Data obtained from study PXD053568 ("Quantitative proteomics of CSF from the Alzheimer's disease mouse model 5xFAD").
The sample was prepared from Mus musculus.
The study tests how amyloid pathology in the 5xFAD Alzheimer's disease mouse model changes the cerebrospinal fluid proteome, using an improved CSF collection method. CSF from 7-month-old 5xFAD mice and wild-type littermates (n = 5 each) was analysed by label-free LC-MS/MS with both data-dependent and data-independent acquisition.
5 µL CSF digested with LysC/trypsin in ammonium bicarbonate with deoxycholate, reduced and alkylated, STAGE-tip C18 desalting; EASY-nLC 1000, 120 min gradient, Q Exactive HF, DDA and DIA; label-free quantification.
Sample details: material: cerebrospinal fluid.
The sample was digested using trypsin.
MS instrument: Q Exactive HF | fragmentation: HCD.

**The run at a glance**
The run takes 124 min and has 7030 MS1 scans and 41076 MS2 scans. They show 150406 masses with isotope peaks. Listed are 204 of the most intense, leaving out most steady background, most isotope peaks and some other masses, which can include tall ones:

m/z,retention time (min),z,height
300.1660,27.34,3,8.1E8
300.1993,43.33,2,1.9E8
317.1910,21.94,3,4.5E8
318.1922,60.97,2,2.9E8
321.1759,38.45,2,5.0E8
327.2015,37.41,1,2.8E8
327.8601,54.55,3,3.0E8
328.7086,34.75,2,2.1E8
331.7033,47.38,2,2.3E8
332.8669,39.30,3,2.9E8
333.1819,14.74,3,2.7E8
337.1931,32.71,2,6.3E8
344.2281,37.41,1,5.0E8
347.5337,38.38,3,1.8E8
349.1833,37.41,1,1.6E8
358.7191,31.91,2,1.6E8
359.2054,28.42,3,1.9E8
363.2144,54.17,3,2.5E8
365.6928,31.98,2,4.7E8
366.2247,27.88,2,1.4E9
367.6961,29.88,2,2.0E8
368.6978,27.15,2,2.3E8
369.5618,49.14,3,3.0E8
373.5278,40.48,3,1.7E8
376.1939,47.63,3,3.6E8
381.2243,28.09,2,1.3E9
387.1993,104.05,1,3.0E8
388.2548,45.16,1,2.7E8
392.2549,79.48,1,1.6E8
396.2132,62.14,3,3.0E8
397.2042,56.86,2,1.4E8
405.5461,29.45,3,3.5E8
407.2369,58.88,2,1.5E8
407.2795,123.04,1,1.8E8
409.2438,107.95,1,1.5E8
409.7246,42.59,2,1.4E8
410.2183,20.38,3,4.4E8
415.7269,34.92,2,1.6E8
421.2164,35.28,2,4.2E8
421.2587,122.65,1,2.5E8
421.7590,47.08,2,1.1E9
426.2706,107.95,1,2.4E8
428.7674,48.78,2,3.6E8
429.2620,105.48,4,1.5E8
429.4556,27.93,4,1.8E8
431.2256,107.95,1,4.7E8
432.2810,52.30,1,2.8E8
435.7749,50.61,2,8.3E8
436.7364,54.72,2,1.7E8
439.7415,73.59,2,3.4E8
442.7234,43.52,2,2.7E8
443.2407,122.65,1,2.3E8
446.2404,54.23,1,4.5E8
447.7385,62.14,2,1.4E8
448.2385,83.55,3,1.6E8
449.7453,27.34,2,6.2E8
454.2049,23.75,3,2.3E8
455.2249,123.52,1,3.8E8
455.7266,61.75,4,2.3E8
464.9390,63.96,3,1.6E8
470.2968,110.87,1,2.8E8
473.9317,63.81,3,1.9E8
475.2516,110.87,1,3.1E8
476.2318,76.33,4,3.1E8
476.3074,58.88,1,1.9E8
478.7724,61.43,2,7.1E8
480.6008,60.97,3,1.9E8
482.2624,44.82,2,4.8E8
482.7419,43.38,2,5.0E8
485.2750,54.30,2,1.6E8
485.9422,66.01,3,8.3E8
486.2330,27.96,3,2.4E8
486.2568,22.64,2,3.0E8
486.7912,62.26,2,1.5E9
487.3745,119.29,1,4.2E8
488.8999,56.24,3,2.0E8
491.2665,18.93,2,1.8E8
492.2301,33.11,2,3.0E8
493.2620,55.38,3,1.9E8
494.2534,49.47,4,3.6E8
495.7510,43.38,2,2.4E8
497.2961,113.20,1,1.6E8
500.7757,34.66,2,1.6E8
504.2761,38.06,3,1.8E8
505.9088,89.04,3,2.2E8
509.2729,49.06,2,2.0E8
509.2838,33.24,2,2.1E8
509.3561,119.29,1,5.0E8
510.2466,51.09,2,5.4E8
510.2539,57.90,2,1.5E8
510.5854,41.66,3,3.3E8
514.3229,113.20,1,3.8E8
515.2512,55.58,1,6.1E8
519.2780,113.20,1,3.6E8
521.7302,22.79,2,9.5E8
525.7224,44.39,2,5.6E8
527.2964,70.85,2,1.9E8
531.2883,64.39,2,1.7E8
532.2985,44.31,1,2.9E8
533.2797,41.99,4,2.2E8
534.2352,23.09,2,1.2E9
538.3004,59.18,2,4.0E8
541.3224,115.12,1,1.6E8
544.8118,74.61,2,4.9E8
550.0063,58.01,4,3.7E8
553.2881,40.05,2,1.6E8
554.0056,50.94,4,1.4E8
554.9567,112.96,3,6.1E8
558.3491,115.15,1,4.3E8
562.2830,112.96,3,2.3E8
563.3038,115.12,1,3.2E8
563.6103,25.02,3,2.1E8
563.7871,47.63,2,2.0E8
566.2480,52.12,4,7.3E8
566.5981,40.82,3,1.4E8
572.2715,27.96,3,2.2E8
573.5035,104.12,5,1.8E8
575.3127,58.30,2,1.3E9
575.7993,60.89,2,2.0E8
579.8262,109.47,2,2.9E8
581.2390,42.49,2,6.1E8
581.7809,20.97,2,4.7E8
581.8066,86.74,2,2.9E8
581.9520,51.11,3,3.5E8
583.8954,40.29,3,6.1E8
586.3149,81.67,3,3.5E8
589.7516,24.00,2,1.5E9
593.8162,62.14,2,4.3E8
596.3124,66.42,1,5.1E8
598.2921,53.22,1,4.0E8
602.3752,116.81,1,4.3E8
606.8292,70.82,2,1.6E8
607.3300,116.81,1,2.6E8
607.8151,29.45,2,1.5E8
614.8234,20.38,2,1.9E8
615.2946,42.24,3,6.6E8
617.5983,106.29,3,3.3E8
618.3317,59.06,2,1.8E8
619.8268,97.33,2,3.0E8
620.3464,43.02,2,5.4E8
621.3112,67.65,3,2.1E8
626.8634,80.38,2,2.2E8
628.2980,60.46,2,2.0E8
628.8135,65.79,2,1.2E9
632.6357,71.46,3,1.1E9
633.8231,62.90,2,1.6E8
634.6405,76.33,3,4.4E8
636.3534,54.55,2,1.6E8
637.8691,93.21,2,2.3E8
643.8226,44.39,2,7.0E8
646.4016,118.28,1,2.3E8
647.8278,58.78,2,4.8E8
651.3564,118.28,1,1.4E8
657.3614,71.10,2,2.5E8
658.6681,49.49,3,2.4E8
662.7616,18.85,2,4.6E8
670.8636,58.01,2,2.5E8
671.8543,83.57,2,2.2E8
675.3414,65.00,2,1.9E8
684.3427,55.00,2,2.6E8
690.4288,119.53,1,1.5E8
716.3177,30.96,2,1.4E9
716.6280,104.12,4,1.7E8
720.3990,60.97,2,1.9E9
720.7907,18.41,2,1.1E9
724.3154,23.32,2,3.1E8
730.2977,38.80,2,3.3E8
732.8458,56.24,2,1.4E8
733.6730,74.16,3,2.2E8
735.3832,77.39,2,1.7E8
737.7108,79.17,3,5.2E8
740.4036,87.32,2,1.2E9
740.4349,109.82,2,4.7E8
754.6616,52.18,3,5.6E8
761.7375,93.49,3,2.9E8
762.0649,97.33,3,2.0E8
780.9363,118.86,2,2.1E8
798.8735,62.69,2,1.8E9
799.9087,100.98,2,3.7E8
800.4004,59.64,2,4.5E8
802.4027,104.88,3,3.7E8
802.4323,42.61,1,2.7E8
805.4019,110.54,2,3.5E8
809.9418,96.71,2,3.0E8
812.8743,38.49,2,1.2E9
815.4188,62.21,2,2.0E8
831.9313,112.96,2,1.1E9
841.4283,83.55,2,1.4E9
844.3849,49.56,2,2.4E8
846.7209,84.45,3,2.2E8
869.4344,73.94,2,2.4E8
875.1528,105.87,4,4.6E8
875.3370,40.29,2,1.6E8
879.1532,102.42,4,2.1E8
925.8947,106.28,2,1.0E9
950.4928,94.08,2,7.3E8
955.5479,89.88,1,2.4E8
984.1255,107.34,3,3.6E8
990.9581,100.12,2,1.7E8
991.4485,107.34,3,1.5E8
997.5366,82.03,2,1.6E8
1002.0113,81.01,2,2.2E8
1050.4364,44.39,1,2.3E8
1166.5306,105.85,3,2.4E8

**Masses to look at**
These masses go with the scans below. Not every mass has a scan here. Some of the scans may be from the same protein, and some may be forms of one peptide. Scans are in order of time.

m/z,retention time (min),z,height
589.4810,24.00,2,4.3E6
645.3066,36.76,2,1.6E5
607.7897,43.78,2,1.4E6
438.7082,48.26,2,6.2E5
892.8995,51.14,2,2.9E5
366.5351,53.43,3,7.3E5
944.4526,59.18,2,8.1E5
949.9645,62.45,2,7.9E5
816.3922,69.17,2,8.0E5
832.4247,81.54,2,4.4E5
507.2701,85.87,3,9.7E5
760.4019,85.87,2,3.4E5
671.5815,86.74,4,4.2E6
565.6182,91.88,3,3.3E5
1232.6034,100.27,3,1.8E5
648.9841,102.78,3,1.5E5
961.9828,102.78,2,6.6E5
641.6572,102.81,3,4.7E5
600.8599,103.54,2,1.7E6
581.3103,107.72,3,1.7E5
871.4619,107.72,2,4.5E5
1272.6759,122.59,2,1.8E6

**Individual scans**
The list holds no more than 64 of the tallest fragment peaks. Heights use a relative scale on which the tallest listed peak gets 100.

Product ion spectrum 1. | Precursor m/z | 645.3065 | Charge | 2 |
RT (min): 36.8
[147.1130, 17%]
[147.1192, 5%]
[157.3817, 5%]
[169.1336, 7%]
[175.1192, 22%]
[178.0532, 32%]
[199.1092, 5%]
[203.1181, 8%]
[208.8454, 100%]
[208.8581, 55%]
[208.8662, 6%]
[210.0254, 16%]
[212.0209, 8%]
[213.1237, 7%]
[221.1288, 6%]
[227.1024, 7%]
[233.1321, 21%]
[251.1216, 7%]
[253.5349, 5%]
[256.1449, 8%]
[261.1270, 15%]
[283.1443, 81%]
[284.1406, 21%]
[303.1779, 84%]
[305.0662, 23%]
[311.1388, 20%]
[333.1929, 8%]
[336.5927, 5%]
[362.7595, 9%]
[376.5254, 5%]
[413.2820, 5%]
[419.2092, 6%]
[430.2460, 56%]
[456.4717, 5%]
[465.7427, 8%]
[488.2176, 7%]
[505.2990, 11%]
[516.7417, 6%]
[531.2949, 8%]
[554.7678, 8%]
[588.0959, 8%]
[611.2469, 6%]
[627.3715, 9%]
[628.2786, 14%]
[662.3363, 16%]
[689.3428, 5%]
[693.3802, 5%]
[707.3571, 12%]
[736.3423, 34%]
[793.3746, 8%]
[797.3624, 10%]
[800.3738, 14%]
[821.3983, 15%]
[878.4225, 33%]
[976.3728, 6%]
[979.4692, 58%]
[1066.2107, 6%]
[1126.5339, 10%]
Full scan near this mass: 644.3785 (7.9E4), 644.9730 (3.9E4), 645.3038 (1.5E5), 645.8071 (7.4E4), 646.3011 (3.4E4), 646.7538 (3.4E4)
Annotation:
  147.11 y1+ +K
  505.30 y5+
  707.36 y7+ +SD
  821.40 y8+ +N
  878.42 y9+ +G
  979.47 y10+ +T
  1126.53 y11+ +F
  311.14 b2+ +YF
  689.34 y7-H2O+
  554.77 y11-H2O++
  283.14 a2+
Matches:
1) YFTGNSDGSTIK [0.99]

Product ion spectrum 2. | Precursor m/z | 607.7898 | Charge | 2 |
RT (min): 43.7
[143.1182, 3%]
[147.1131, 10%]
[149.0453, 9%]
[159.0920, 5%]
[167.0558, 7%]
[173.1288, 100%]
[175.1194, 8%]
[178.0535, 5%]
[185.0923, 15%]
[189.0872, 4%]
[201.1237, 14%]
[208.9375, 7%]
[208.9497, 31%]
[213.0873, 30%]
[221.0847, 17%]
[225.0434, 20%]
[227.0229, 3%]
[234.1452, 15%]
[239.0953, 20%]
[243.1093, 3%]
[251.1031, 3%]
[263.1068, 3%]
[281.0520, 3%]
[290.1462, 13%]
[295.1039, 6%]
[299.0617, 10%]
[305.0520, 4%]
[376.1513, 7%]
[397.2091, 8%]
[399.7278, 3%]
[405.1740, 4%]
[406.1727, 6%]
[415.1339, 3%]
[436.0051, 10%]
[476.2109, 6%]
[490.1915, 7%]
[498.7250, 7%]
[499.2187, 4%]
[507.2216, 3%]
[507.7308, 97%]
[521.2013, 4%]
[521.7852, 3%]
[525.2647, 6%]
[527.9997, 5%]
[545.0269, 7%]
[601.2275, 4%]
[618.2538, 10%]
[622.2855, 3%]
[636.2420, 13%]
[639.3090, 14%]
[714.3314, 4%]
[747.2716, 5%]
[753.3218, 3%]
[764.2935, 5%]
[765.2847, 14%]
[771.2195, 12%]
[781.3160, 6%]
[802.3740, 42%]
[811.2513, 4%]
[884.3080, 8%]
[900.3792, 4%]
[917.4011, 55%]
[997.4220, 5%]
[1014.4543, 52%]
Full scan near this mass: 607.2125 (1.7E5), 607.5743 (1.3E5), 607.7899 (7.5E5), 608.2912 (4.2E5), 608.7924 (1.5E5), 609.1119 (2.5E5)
Annotation:
  147.11 y1+ +K
  234.15 y2+ +S
  397.21 y3+ +Y
  525.26 y4+ +Q
  639.31 y5+ +N
  802.37 y6+ +Y
  917.40 y7+ +D
  1014.45 y8+ +P
  507.73 y8++
  201.12 b2+ +SL
  622.29 y5-NH3+
  900.38 y7-NH3+
  997.42 y8-NH3+
  498.73 y8-H2O++
  499.22 y8-NH3++
  173.13 a2+
  185.09 int(PD-CO)
  213.09 int(PD)
  243.11 int(NQ)
  251.10 int(YS)
  376.15 int(PDY)
  406.17 int(YNQ)
  490.19 int(PDYN)
  521.20 int(DYNQ)
  618.25 int(PDYNQ)
  781.32 int(PDYNQY)
Matches:
1) SLPDYNQYSK [0.99]

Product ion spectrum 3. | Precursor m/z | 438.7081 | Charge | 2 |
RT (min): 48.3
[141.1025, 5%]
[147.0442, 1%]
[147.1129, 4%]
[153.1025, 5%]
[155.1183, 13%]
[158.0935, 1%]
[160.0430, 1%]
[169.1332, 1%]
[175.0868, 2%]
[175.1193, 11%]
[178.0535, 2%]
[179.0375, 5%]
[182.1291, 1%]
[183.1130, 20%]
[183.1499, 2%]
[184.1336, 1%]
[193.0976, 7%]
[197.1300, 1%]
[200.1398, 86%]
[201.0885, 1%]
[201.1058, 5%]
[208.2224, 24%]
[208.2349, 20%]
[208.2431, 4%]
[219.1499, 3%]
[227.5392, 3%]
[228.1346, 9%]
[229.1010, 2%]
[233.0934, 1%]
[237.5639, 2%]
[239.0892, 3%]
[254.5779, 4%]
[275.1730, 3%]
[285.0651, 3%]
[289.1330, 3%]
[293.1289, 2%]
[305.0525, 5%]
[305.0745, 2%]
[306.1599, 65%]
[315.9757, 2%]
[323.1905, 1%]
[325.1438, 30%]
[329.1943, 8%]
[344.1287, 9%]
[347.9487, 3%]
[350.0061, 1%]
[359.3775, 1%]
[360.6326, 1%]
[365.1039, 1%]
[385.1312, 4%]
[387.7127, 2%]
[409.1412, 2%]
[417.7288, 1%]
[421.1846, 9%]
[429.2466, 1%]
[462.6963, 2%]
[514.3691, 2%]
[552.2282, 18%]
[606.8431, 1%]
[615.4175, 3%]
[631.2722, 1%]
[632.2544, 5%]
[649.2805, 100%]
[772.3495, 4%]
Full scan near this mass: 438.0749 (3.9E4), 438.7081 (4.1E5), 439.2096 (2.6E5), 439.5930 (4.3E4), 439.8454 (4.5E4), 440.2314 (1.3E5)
Annotation:
  175.12 y1+ +R
  306.16 y2+ +M
  421.18 y3+ +D
  552.23 y4+ +M
  649.28 y5+ +P
  325.14 y5++
  228.13 b2+ +NL
  158.09 y1-NH3+
  289.13 y2-NH3+
  631.27 y5-H2O+
  632.25 y5-NH3+
  200.14 a2+
  201.11 int(PM-CO)
  229.10 int(PM)
  344.13 int(PMD)
Matches:
1) NLPMDMR [0.99]

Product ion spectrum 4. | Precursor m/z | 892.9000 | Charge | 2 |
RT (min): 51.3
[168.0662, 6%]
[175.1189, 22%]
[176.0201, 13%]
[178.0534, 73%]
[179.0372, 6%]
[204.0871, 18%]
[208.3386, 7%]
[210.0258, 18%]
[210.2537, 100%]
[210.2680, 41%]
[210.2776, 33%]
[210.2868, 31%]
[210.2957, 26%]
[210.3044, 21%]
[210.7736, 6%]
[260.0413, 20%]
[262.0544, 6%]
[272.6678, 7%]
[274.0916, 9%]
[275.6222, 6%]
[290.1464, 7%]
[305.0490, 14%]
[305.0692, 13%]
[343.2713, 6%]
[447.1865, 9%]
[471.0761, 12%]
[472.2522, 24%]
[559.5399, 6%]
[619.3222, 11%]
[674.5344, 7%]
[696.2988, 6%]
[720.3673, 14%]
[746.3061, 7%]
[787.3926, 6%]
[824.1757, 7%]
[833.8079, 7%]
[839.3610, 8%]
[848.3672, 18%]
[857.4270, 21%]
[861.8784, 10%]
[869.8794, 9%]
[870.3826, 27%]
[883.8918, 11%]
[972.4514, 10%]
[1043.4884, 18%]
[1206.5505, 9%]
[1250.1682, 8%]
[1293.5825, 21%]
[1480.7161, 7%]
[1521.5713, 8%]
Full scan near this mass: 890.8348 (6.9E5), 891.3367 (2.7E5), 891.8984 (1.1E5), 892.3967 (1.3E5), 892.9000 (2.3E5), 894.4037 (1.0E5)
Annotation:
  175.12 y1+ +R
  472.25 y4+ +PAE
  619.32 y5+ +F
  720.37 y6+ +T
  857.43 y7+ +H
  972.45 y8+ +D
  1043.49 y9+ +A
  1206.55 y10+ +Y
  1293.58 y11+ +S
  883.89 precursor-H2O++
Matches:
1) FSEGASYADHTFPAER [0.99]

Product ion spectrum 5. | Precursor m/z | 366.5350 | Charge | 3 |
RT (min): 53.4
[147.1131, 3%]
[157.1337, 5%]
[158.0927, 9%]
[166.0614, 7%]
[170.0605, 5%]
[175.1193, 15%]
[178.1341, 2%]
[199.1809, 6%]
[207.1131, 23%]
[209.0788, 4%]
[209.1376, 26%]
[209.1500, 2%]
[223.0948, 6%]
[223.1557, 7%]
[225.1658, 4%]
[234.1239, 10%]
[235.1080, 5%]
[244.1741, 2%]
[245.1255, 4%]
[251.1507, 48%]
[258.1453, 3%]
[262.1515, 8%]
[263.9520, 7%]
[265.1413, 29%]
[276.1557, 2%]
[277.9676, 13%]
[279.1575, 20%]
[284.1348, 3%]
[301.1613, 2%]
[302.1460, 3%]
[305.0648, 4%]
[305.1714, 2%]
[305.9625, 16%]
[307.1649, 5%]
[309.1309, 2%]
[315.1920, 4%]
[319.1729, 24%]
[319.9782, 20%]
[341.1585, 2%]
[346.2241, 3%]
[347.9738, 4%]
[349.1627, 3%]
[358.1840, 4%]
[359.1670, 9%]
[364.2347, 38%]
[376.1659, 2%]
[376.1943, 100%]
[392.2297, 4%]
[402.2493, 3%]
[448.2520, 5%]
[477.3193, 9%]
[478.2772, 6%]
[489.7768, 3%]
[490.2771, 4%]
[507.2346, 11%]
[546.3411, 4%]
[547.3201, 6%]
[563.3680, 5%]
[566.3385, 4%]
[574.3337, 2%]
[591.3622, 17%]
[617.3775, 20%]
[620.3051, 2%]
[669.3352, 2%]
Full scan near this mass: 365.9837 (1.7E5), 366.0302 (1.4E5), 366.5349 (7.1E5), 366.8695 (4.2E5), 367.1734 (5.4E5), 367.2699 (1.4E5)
Annotation:
  175.12 y1+ +R
  262.15 y2+ +S
  319.17 y3+ +G
  376.19 y4+ +G
  507.23 y5+ +M
  251.15 b2+ +LH
  364.23 b3+ +L
  477.32 b4+ +L
  591.36 b5+ +N
  158.09 y1-NH3+
  245.13 y2-NH3+
  301.16 y3-H2O+
  302.15 y3-NH3+
  358.18 y4-H2O+
  359.17 y4-NH3+
  346.22 b3-H2O+
  574.33 b5-NH3+
  223.16 a2+
  563.37 a5+
  478.28 int(HLLN)
Matches:
1) LHLLNMGGSR [0.99]

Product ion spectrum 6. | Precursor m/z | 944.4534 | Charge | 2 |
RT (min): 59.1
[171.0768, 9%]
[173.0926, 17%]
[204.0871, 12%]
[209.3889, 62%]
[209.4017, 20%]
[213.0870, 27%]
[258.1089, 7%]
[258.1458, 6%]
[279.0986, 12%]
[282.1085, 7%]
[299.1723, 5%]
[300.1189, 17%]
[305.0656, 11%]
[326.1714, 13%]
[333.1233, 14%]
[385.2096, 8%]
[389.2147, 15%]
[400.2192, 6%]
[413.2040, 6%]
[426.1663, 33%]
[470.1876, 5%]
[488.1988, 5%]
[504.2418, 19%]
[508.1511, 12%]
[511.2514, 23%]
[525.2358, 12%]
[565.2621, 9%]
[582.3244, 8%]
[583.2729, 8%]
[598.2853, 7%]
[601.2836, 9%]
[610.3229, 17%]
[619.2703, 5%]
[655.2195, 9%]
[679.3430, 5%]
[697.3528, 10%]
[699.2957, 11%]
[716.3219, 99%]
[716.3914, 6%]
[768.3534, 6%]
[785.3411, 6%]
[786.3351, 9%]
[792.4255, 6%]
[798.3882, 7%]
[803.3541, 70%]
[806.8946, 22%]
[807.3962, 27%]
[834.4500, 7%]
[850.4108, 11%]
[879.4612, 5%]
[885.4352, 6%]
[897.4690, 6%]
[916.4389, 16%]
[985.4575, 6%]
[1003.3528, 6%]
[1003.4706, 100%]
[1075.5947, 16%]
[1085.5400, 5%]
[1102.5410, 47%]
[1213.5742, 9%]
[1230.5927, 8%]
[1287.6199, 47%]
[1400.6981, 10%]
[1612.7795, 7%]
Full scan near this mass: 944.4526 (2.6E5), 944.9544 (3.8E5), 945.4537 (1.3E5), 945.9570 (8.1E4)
Annotation:
  389.21 y3+ +NQK
  504.24 y4+ +D
  619.27 y5+ +D
  716.32 y6+ +P
  803.35 y7+ +S
  916.44 y8+ +L
  1003.47 y9+ +S
  1102.54 y10+ +V
  1230.59 y11+ +Q
  1287.62 y12+ +G
  1400.70 y13+ +L
  1612.78 y15+ +PD
  806.89 y15++
  850.41 y16++ +S
  488.20 b5+
  601.28 b6+ +L
  885.44 b9+ +GQV
  1085.54 b11+ +SL
  258.15 y2-NH3+
  699.30 y6-NH3+
  785.34 y7-H2O+
  786.34 y7-NH3+
  985.46 y9-H2O+
  1213.57 y11-NH3+
  798.39 y15-NH3++
  171.08 b2-H2O+
  258.11 b3-H2O+
  470.19 b5-H2O+
  583.27 b6-H2O+
  768.35 b8-H2O+
  213.09 int(PD)
  282.11 int(SPD-H2O)
  299.17 int(LGQ)
  300.12 int(SPD)
  326.17 int(PDL)
  385.21 int(SLSP)
  413.20 int(SPDL)
  511.25 int(PDLGQ)
  610.32 int(PDLGQV)
  807.40 y15++ isotope
Matches:
1) TSSPDLGQVSLSPDDNQK [0.99]

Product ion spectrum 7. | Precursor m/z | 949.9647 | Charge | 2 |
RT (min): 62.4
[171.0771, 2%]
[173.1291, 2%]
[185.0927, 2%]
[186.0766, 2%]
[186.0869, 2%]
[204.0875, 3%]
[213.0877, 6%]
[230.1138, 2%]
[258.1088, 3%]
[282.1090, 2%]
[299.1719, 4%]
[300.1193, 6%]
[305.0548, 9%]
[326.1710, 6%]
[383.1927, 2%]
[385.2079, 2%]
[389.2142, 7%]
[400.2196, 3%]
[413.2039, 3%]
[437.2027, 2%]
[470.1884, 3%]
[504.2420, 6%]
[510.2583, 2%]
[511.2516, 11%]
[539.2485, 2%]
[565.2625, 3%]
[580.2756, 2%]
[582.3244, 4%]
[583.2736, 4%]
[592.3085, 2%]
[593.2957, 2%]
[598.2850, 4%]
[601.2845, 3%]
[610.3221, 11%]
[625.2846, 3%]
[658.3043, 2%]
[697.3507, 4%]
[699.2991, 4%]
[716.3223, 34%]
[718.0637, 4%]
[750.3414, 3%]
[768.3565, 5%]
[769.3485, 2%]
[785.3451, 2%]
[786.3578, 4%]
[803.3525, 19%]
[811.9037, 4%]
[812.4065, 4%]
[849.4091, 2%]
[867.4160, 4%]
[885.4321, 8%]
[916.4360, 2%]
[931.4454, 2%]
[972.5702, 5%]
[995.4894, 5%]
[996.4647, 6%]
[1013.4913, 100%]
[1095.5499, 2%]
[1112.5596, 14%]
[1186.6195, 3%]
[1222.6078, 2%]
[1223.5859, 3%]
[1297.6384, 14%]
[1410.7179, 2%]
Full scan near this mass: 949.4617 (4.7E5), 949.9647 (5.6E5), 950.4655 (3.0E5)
Annotation:
  389.21 y3+ +NQK
  504.24 y4+ +D
  716.32 y6+ +PD
  803.35 y7+ +S
  916.44 y8+ +L
  1013.49 y9+ +P
  1112.56 y10+ +V
  1297.64 y12+ +GQ
  1410.72 y13+ +L
  811.90 y15++ +PD
  601.28 b6+
  658.30 b7+ +G
  786.36 b8+ +Q
  885.43 b9+ +V
  699.30 y6-NH3+
  785.35 y7-H2O+
  996.46 y9-NH3+
  1222.61 y11-H2O+
  1223.59 y11-NH3+
  697.35 y13-NH3++
  171.08 b2-H2O+
  258.11 b3-H2O+
  470.19 b5-H2O+
  583.27 b6-H2O+
  768.36 b8-H2O+
  867.42 b9-H2O+
  185.09 int(SP)
  186.09 int(GQ)
  213.09 int(PD)
  282.11 int(SPD-H2O)
  299.17 int(LGQ)
  300.12 int(SPD)
  326.17 int(PDL)
  383.19 int(PDLG)
  413.20 int(SPDL)
  510.26 int(PLSPD)
  511.25 int(PDLGQ)
  610.32 int(PDLGQV)
  625.28 int(PLSPDD)
  812.41 y15++ isotope
Matches:
1) TSSPDLGQVPLSPDDNQK as its M+1 isotope [0.99]

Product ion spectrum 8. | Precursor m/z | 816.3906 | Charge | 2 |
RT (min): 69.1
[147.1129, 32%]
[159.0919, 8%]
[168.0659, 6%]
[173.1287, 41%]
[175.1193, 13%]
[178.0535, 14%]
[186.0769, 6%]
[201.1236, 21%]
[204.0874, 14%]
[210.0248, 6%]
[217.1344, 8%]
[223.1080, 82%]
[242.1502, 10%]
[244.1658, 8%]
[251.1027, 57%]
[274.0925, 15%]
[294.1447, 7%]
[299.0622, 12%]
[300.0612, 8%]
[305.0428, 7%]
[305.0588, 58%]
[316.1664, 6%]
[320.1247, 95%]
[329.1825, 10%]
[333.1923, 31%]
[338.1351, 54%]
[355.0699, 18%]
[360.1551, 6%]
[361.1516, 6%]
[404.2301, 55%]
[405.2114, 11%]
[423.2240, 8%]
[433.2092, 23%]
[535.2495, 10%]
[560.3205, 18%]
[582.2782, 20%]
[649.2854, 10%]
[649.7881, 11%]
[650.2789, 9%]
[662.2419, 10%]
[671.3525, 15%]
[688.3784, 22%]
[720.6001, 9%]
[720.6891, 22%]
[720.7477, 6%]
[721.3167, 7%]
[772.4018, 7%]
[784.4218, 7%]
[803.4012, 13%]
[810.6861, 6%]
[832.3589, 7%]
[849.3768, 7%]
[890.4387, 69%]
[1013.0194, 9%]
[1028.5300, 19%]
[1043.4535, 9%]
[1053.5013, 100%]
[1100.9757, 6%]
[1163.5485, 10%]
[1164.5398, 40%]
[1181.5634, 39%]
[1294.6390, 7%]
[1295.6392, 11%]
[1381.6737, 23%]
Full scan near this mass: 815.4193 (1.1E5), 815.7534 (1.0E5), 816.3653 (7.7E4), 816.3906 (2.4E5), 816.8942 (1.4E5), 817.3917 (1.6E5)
Annotation:
  147.11 y1+ +K
  333.19 y2+ +W
  404.23 y3+ +A
  560.32 y5+ +GV
  688.38 y6+ +Q
  803.40 y7+ +D
  890.44 y8+ +S
  1053.50 y9+ +Y
  1181.56 y10+ +Q
  1294.64 y11+ +I
  1381.67 y12+ +S
  251.10 b2+ +SY
  338.14 b3+ +S
  316.17 y2-NH3+
  671.35 y6-NH3+
  1163.55 y10-H2O+
  1164.54 y10-NH3+
  582.28 y10-H2O++
  320.12 b3-H2O+
  433.21 b4-H2O+
  223.11 a2+
  173.13 int(SI-CO)
  201.12 int(SI)
  242.15 int(IQ)
  329.18 int(SIQ)
  405.21 int(IQY)
  159.09 immonium W
Matches:
1) SYSIQYSDQGVAWK [0.99]

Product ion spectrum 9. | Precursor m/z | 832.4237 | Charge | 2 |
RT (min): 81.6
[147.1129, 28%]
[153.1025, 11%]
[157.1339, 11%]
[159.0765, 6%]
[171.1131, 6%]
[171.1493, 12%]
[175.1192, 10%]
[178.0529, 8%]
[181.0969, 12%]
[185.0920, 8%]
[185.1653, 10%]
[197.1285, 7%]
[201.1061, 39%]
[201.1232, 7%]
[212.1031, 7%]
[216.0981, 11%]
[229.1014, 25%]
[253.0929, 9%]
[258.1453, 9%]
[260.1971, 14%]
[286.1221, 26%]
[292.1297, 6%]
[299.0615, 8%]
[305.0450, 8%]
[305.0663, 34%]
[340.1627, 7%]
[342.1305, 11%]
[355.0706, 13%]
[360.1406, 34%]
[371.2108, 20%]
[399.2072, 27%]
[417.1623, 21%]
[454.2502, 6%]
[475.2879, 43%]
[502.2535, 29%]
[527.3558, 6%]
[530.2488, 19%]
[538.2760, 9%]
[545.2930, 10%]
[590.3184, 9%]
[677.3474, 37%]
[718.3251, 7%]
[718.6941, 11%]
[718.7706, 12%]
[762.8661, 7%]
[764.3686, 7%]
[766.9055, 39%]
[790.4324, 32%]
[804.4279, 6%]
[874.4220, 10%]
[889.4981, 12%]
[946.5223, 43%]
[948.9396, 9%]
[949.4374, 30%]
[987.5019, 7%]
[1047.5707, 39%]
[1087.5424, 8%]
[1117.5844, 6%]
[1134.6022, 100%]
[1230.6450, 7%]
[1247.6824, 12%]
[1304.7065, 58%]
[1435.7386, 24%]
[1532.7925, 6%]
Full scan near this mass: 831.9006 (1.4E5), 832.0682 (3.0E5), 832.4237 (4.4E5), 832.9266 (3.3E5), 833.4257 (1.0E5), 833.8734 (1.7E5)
Annotation:
  147.11 y1+ +K
  260.20 y2+ +I
  475.29 y4+ +SQ
  590.32 y5+ +D
  677.35 y6+ +S
  790.43 y7+ +I
  889.50 y8+ +V
  946.52 y9+ +G
  1047.57 y10+ +T
  1134.60 y11+ +S
  1247.68 y12+ +L
  1304.71 y13+ +G
  1435.74 y14+ +M
  1532.79 y15+ +P
  766.91 y15++
  229.10 b2+ +MP
  360.14 b3+ +M
  417.16 b4+ +G
  530.25 b5+ +L
  718.33 b7+ +ST
  874.42 b9+ +GV
  987.50 b10+ +I
  1117.58 y11-NH3+
  1230.65 y12-NH3+
  342.13 b3-H2O+
  201.11 a2+
  502.25 a5+
  159.08 int(TG)
  171.11 int(GL)
  201.12 int(LS)
  216.10 int(SQ)
  258.15 int(GLS)
  286.12 int(PMG)
  399.21 int(PMGL)
Matches:
1) MPMGLSTGVISDSQIK [0.99]

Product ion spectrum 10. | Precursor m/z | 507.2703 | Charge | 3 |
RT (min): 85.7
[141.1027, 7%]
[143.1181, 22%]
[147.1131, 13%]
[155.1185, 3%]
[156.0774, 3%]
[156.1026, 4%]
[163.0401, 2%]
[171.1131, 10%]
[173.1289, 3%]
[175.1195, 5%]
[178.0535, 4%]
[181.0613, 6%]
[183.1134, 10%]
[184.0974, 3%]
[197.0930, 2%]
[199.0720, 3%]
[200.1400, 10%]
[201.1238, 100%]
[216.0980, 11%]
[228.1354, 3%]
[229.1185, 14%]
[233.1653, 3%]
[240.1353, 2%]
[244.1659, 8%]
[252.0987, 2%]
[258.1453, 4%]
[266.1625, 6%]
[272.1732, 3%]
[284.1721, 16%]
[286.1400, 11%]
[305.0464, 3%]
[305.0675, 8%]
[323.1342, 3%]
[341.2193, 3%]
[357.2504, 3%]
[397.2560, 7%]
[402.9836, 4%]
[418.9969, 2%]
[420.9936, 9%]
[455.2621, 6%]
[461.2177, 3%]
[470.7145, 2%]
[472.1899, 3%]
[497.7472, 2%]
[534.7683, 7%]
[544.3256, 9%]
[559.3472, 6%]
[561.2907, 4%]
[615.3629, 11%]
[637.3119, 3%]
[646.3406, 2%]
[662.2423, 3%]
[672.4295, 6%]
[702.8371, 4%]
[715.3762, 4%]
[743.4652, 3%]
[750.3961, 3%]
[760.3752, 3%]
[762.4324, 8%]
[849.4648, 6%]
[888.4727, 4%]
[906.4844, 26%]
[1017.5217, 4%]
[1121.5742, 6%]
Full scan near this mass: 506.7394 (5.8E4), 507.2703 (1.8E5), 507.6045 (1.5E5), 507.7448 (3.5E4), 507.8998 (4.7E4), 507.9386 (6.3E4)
Annotation:
  147.11 y1+ +K
  284.17 y2+ +H
  397.26 y3+ +I
  544.33 y4+ +F
  615.36 y5+ +A
  762.43 y6+ +F
  849.46 y7+ +S
  906.48 y8+ +G
  1121.57 y10+ +SQ
  561.29 y10++
  646.34 y12++ +GL
  229.12 b2+ +DL
  286.14 b3+ +G
  266.16 y2-H2O+
  888.47 y8-H2O+
  1017.52 y9-NH3+
  201.12 a2+
  258.15 a3+
  143.12 int(LG-CO)
  171.11 int(LG)
  216.10 int(SQ)
Matches:
1) DLGLSQGSFAFIHK [0.99]

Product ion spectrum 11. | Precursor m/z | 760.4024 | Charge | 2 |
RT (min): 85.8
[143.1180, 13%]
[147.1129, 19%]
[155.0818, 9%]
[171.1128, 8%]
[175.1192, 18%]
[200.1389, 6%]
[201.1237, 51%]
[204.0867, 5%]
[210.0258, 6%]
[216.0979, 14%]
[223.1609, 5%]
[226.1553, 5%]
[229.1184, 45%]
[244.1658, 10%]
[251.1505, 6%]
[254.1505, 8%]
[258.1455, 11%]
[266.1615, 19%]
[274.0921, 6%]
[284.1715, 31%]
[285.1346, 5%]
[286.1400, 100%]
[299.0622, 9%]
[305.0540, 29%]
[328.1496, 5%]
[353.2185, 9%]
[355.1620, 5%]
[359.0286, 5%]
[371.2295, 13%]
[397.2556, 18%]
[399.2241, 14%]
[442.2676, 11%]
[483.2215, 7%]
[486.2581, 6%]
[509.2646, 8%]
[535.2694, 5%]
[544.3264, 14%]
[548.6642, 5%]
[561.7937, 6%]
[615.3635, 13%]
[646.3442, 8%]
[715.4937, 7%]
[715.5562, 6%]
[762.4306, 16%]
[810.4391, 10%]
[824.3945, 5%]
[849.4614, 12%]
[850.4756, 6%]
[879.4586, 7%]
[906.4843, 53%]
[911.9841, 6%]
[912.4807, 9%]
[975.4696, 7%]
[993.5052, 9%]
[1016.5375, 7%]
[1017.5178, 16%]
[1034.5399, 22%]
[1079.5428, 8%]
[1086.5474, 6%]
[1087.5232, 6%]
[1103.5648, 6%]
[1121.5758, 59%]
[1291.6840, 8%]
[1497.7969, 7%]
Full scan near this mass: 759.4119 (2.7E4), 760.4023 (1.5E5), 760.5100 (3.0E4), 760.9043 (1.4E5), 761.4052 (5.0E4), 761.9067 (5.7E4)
The same neutral mass as scan 10, at another charge and at about the same time. Shared peaks include scan 10's y3+, y4+, y5+, y6+, y7+, y8+, y10+ and y12++.
Annotation:
  147.11 y1+ +K
  284.17 y2+ +H
  397.26 y3+ +I
  544.33 y4+ +F
  615.36 y5+ +A
  762.43 y6+ +F
  849.46 y7+ +S
  906.48 y8+ +G
  1034.54 y9+ +Q
  1121.58 y10+ +S
  1291.68 y12+ +GL
  646.34 y12++
  229.12 b2+ +DL
  286.14 b3+ +G
  399.22 b4+ +L
  486.26 b5+ +S
  266.16 y2-H2O+
  1016.54 y9-H2O+
  1017.52 y9-NH3+
  509.26 y9-NH3++
  1103.56 y10-H2O+
  201.12 a2+
  258.15 a3+
  371.23 a4+
  143.12 int(LG-CO)
  171.11 int(LG)
  216.10 int(SQ)
  251.15 int(IH)
Matches:
1) DLGLSQGSFAFIHK [0.99]

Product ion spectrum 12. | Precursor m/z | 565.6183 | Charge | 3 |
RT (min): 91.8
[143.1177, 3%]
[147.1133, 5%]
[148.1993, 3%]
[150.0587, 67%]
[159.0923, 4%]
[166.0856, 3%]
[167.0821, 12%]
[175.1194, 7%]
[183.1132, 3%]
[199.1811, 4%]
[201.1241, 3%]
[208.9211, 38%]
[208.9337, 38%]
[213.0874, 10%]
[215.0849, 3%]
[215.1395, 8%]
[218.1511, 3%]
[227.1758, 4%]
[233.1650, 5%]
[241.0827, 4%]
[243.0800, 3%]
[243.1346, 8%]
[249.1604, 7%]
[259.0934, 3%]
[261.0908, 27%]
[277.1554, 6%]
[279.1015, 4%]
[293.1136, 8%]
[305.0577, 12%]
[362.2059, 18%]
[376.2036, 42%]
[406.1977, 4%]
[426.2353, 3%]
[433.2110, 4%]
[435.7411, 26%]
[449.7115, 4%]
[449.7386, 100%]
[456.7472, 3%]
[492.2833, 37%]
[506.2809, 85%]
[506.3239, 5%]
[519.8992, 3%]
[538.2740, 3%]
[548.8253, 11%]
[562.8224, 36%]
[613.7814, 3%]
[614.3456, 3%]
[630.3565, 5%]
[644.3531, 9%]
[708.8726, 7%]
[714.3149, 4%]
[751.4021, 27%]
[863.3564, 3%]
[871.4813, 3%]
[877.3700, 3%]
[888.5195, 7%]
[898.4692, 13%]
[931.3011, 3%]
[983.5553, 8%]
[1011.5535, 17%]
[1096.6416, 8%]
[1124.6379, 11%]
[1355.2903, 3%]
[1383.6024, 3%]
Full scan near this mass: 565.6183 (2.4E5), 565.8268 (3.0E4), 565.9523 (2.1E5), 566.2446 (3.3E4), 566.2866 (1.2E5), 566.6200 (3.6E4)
Annotation:
  150.06 y1+ +M
  279.10 y2+ +E
  614.35 b5+
  751.40 b6+ +H
  376.20 b6++
  898.47 b7+ +F
  449.74 b7++
  1011.55 b8+ +I
  506.28 b8++
  1124.64 b9+ +I
  562.82 b9++
  644.35 b10++ +Y
  708.87 b11++ +E
  261.09 y2-H2O+
  983.56 a8+
  1096.64 a9+
  199.18 int(II-CO)
  227.18 int(II)
  241.08 int(EE-H2O)
  249.16 int(IY-CO)
  259.09 int(EE)
  277.16 int(IY)
  293.11 int(YE)
  406.20 int(IYE)
Matches:
1) VNRPFHFIIYEEM [0.99]

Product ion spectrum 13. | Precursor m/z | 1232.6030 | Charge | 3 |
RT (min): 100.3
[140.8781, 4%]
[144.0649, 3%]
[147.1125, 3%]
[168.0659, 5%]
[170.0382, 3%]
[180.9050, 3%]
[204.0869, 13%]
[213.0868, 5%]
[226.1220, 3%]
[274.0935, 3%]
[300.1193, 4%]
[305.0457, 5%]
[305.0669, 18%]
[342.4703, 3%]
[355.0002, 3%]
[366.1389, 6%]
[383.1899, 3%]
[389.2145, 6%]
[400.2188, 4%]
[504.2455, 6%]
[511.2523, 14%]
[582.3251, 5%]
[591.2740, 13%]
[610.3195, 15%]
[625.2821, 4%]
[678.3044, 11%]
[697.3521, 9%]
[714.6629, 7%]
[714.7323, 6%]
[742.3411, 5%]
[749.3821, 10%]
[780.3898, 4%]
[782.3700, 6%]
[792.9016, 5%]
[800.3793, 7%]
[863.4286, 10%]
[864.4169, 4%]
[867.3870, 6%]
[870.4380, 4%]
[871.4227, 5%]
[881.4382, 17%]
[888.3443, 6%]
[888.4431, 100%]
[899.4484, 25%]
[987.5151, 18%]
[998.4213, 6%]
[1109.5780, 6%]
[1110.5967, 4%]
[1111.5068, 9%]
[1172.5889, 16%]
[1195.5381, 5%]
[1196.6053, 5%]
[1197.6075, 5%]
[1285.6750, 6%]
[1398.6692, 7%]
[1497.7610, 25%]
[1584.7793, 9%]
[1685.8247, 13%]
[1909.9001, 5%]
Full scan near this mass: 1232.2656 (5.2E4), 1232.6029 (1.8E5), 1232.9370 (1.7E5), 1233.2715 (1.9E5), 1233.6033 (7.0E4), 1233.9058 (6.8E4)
Annotation:
  147.11 y1+ +K
  389.21 y3+ +NQ
  504.25 y4+ +D
  591.27 y5+ +S
  678.30 y6+ +S
  888.44 y8+ +PL
  987.52 y9+ +V
  1172.59 y11+ +GQ
  1285.68 y12+ +L
  1497.76 y14+ +PD
  749.38 y14++
  1584.78 y15+ +S
  792.90 y15++
  1685.82 y16+ +T
  1398.67 y26++
  800.38 b8+
  899.45 b9+ +V
  1109.58 b11+ +PL
  1196.61 b12+ +S
  870.44 y8-H2O+
  871.42 y8-NH3+
  782.37 b8-H2O+
  881.44 b9-H2O+
  213.09 int(PD)
  300.12 int(SPD)
  383.19 int(PDLG)
  511.25 int(PDLGQ)
  610.32 int(PDLGQV)
  625.28 int(PLSPDD)
  1197.61 b12+ isotope
Matches:
1) TTSPDLGQVPLSPDDNQMITSPDLGQVPLSSDNQK as its M+1 isotope [0.90]

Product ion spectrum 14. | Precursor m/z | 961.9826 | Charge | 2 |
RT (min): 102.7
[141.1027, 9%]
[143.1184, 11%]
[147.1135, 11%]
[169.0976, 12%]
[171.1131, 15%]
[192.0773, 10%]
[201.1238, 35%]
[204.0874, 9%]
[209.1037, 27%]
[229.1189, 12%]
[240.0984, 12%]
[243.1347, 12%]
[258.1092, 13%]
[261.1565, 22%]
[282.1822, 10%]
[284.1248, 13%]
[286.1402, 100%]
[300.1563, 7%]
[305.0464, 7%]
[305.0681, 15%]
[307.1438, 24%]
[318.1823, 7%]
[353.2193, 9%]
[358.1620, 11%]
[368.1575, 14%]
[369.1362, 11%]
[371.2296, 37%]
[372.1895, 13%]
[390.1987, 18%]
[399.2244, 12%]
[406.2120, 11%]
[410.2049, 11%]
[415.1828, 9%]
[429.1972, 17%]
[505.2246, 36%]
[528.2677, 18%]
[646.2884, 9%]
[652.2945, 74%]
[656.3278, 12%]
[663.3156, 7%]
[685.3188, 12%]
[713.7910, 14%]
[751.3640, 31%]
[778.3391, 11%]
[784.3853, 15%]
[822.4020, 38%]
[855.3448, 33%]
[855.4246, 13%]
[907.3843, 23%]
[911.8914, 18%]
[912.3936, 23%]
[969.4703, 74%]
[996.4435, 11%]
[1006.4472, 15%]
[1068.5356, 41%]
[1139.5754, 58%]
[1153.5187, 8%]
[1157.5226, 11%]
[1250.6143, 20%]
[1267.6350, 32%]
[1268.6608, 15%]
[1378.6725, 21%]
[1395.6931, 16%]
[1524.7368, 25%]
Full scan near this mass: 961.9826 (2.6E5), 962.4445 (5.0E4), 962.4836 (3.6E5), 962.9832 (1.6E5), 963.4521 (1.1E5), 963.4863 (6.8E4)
Annotation:
  147.11 y1+ +K
  261.16 y2+ +N
  390.20 y3+ +E
  505.22 y4+ +D
  652.29 y5+ +F
  751.36 y6+ +V
  822.40 y7+ +A
  969.47 y8+ +F
  1068.54 y9+ +V
  1139.58 y10+ +A
  1267.64 y11+ +Q
  1395.69 y12+ +Q
  1524.74 y13+ +E
  171.11 b2+ +VA
  286.14 b3+ +D
  399.22 b4+ +I
  528.27 b5+ +E
  656.33 b6+ +Q
  784.39 b7+ +Q
  855.42 b8+ +A
  372.19 y3-H2O+
  1250.61 y11-NH3+
  1378.67 y12-NH3+
  143.12 a2+
  371.23 a4+
  201.12 int(DI-CO)
  229.12 int(DI)
  240.10 int(EQ-H2O)
  243.13 int(IE)
  258.11 int(EQ)
  300.16 int(ADI)
  318.18 int(AVF)
  358.16 int(DIE)
  429.20 int(ADIE)
Matches:
1) VADIEQQAVFAVFDENK [0.99]

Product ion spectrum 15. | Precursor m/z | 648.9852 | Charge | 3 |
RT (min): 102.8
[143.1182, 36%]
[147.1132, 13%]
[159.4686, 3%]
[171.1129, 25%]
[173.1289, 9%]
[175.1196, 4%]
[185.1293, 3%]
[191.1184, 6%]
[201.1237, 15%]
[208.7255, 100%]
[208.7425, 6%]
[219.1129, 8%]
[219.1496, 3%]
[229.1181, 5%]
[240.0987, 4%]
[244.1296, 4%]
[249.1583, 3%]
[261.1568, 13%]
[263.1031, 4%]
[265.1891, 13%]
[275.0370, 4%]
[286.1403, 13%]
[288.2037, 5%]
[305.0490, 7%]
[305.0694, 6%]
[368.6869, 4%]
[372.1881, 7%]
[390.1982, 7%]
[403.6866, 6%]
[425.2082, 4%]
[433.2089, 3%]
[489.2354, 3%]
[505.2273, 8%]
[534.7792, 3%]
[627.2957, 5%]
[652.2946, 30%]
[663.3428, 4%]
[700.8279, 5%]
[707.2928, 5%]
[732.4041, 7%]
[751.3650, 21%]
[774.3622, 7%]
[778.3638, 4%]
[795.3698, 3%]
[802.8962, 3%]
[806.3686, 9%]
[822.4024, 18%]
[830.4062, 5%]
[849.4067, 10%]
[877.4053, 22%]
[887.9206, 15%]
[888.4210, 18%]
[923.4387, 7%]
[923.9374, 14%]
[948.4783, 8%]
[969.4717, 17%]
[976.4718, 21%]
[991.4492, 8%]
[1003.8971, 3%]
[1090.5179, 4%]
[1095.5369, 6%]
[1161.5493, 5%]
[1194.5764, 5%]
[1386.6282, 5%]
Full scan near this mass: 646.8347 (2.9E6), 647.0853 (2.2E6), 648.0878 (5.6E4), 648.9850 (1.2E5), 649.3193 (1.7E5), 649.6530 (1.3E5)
Against scan 14, the neutral mass is about 21.98 Da heavier. Recurring here: scan 14's y1+, y2+, y3+, y4+, y5+, y6+, y7+ and y8+. Moved by the same mass: scan 14's b7+ to 806.37, b8+ to 877.41.
Annotation:
  147.11 y1+ +K
  261.16 y2+ +N
  390.20 y3+ +E
  505.23 y4+ +D
  652.29 y5+ +F
  751.37 y6+ +V
  822.40 y7+ +A
  969.47 y8+ +F
  534.78 y9++ +V
  830.41 y14++
  887.92 y15++ +D
  923.44 y16++ +A
  171.11 b2+ +VA
  286.14 b3+ +D
  806.37 b7+
  877.41 b8+ +A
  976.47 b9+ +V
  1194.58 b11+ +FA
  244.13 y2-NH3+
  372.19 y3-H2O+
  143.12 a2+
  849.41 a8+
  948.48 a9+
  191.12 int(FA-CO)
  201.12 int(DI-CO)
  219.11 int(FA)
  229.12 int(DI)
  263.10 int(FD)
  433.21 int(AVFD)
  888.42 y15++ isotope
  923.94 y16++ isotope
Matches:
1) VADIEQQAVFAVFDENK plus a sodium ion in place of a proton (+21.982 Da), site not determined [0.90]

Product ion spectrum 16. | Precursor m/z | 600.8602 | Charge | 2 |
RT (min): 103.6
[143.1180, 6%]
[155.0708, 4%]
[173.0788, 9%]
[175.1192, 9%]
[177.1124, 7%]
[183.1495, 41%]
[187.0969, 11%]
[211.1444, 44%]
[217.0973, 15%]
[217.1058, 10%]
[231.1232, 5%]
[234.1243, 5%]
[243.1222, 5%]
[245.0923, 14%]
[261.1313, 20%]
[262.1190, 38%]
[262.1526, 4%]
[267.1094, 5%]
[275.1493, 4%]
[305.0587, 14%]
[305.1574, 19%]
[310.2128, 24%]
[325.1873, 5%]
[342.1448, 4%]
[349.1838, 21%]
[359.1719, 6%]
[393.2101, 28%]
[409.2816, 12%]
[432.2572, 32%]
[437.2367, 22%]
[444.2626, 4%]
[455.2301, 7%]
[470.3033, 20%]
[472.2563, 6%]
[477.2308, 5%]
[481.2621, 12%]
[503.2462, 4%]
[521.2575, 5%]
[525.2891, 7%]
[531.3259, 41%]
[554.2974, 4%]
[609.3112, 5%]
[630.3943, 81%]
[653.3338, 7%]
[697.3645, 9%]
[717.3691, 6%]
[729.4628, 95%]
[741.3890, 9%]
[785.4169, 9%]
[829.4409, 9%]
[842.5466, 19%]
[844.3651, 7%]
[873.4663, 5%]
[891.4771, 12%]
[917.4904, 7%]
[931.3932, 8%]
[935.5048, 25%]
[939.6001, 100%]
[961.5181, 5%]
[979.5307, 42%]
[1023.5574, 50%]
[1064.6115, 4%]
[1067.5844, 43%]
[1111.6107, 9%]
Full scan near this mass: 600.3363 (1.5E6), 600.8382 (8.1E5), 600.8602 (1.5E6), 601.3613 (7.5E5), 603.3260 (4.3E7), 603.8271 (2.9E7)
Annotation:
  175.12 y1+ +R
  262.15 y2+ +S
  432.26 y4+ +GL
  531.33 y5+ +V
  630.39 y6+ +V
  729.46 y7+ +V
  842.55 y8+ +L
  939.60 y9+ +P
  470.30 y9++
  262.12 b2+ +FN
  359.17 b3+ +P
  472.26 b4+ +L
  245.09 b2-NH3+
  342.14 b3-NH3+
  455.23 b4-NH3+
  554.30 b5-NH3+
  234.12 a2+
  444.26 a4+
  183.15 int(PL-CO)
  211.14 int(PL)
  310.21 int(PLV)
  325.19 int(NPL)
  409.28 int(PLVV)
Matches:
1) FNPLVVVGLSR [0.99]

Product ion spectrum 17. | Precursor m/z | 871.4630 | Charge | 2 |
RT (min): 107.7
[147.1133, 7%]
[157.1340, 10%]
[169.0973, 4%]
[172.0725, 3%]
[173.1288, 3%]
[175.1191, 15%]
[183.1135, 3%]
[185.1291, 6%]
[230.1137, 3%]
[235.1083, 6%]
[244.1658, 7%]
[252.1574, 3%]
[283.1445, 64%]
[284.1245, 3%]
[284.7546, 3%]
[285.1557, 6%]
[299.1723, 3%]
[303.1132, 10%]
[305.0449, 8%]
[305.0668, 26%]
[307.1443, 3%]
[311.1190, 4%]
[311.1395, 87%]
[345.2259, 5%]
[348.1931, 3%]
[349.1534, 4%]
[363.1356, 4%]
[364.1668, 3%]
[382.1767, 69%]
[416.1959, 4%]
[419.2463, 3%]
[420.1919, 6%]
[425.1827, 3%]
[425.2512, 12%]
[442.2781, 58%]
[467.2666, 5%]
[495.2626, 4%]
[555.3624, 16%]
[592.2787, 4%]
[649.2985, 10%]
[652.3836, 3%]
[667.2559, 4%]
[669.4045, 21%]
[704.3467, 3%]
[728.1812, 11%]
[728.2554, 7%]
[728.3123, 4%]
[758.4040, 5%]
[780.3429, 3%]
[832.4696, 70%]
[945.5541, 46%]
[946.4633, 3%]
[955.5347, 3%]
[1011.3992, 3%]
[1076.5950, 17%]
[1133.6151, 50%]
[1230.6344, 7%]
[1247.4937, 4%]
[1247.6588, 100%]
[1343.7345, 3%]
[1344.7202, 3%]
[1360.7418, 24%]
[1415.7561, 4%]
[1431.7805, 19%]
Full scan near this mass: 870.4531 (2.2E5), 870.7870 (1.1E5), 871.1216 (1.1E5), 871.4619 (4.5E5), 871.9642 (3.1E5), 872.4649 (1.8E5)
Annotation:
  175.12 y1+ +R
  345.23 y3+ +GL
  442.28 y4+ +P
  555.36 y5+ +L
  669.40 y6+ +N
  832.47 y7+ +Y
  945.55 y8+ +I
  1076.60 y9+ +M
  1133.62 y10+ +G
  1247.66 y11+ +N
  1360.74 y12+ +I
  1431.78 y13+ +A
  311.14 b2+ +FY
  382.18 b3+ +A
  495.26 b4+ +I
  425.25 y4-NH3+
  652.38 y6-NH3+
  1230.63 y11-NH3+
  364.17 b3-H2O+
  592.28 b5-NH3+
  649.30 b6-NH3+
  780.34 b7-NH3+
  283.14 a2+
  467.27 a4+
  157.13 int(AI-CO)
  172.07 int(NG)
  185.13 int(AI)
  235.11 int(YA)
  285.16 int(ING)
  299.17 int(AIN)
  303.11 int(NGM)
  348.19 int(YAI)
  416.20 int(INGM)
Matches:
1) FYAINGMIYNLPGLR [0.99]

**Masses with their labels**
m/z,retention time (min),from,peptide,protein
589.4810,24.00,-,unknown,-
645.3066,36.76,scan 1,YFTGNSDGSTIK,F5
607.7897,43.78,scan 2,SLPDYNQYSK,F5
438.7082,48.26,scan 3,NLPMDMR,F5
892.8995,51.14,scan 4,FSEGASYADHTFPAER,F5
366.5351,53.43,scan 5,LHLLNMGGSR,F5
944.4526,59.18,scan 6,TSSPDLGQVSLSPDDNQK,F5
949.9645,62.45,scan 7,TSSPDLGQVPLSPDDNQK as its M+1 isotope,F5
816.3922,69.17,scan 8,SYSIQYSDQGVAWK,F5
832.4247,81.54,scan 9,MPMGLSTGVISDSQIK,F5
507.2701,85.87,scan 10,DLGLSQGSFAFIHK,Serpina10
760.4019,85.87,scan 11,DLGLSQGSFAFIHK,Serpina10
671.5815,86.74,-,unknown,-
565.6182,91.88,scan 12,VNRPFHFIIYEEM,Serpina10
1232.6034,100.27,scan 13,TTSPDLGQVPLSPDDNQMITSPDLGQVPLSSDNQK as its M+1 isotope,F5
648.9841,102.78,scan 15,"VADIEQQAVFAVFDENK, carrying a sodium ion in place of a proton (+21.982 Da) at an undetermined site",F5
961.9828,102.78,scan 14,VADIEQQAVFAVFDENK,F5
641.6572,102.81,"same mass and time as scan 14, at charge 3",VADIEQQAVFAVFDENK,F5
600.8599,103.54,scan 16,FNPLVVVGLSR,F5
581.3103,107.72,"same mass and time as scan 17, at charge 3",FYAINGMIYNLPGLR,F5
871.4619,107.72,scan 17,FYAINGMIYNLPGLR,F5
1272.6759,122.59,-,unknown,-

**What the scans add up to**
- Scans 1, 2, 3, 4, 5, 6, 7, 8, 9, 13, 14, 15, 16 and 17: 13 peptides of Coagulation factor V (F5, O88783). These scans cover residues 121-136, 537-553, 1078-1087, 1211-1246, 1265-1299, 1467-1477, 1721-1727, 1764-1778, 1787-1796, 1868-1883, 1976-1987 and 2111-2124 of its 2183 residues.
- Scans 10, 11 and 12: 2 peptides of Protein Z-dependent protease inhibitor (Serpina10, Q8R121). These scans cover residues 161-174 and 420-432 of its 448 residues.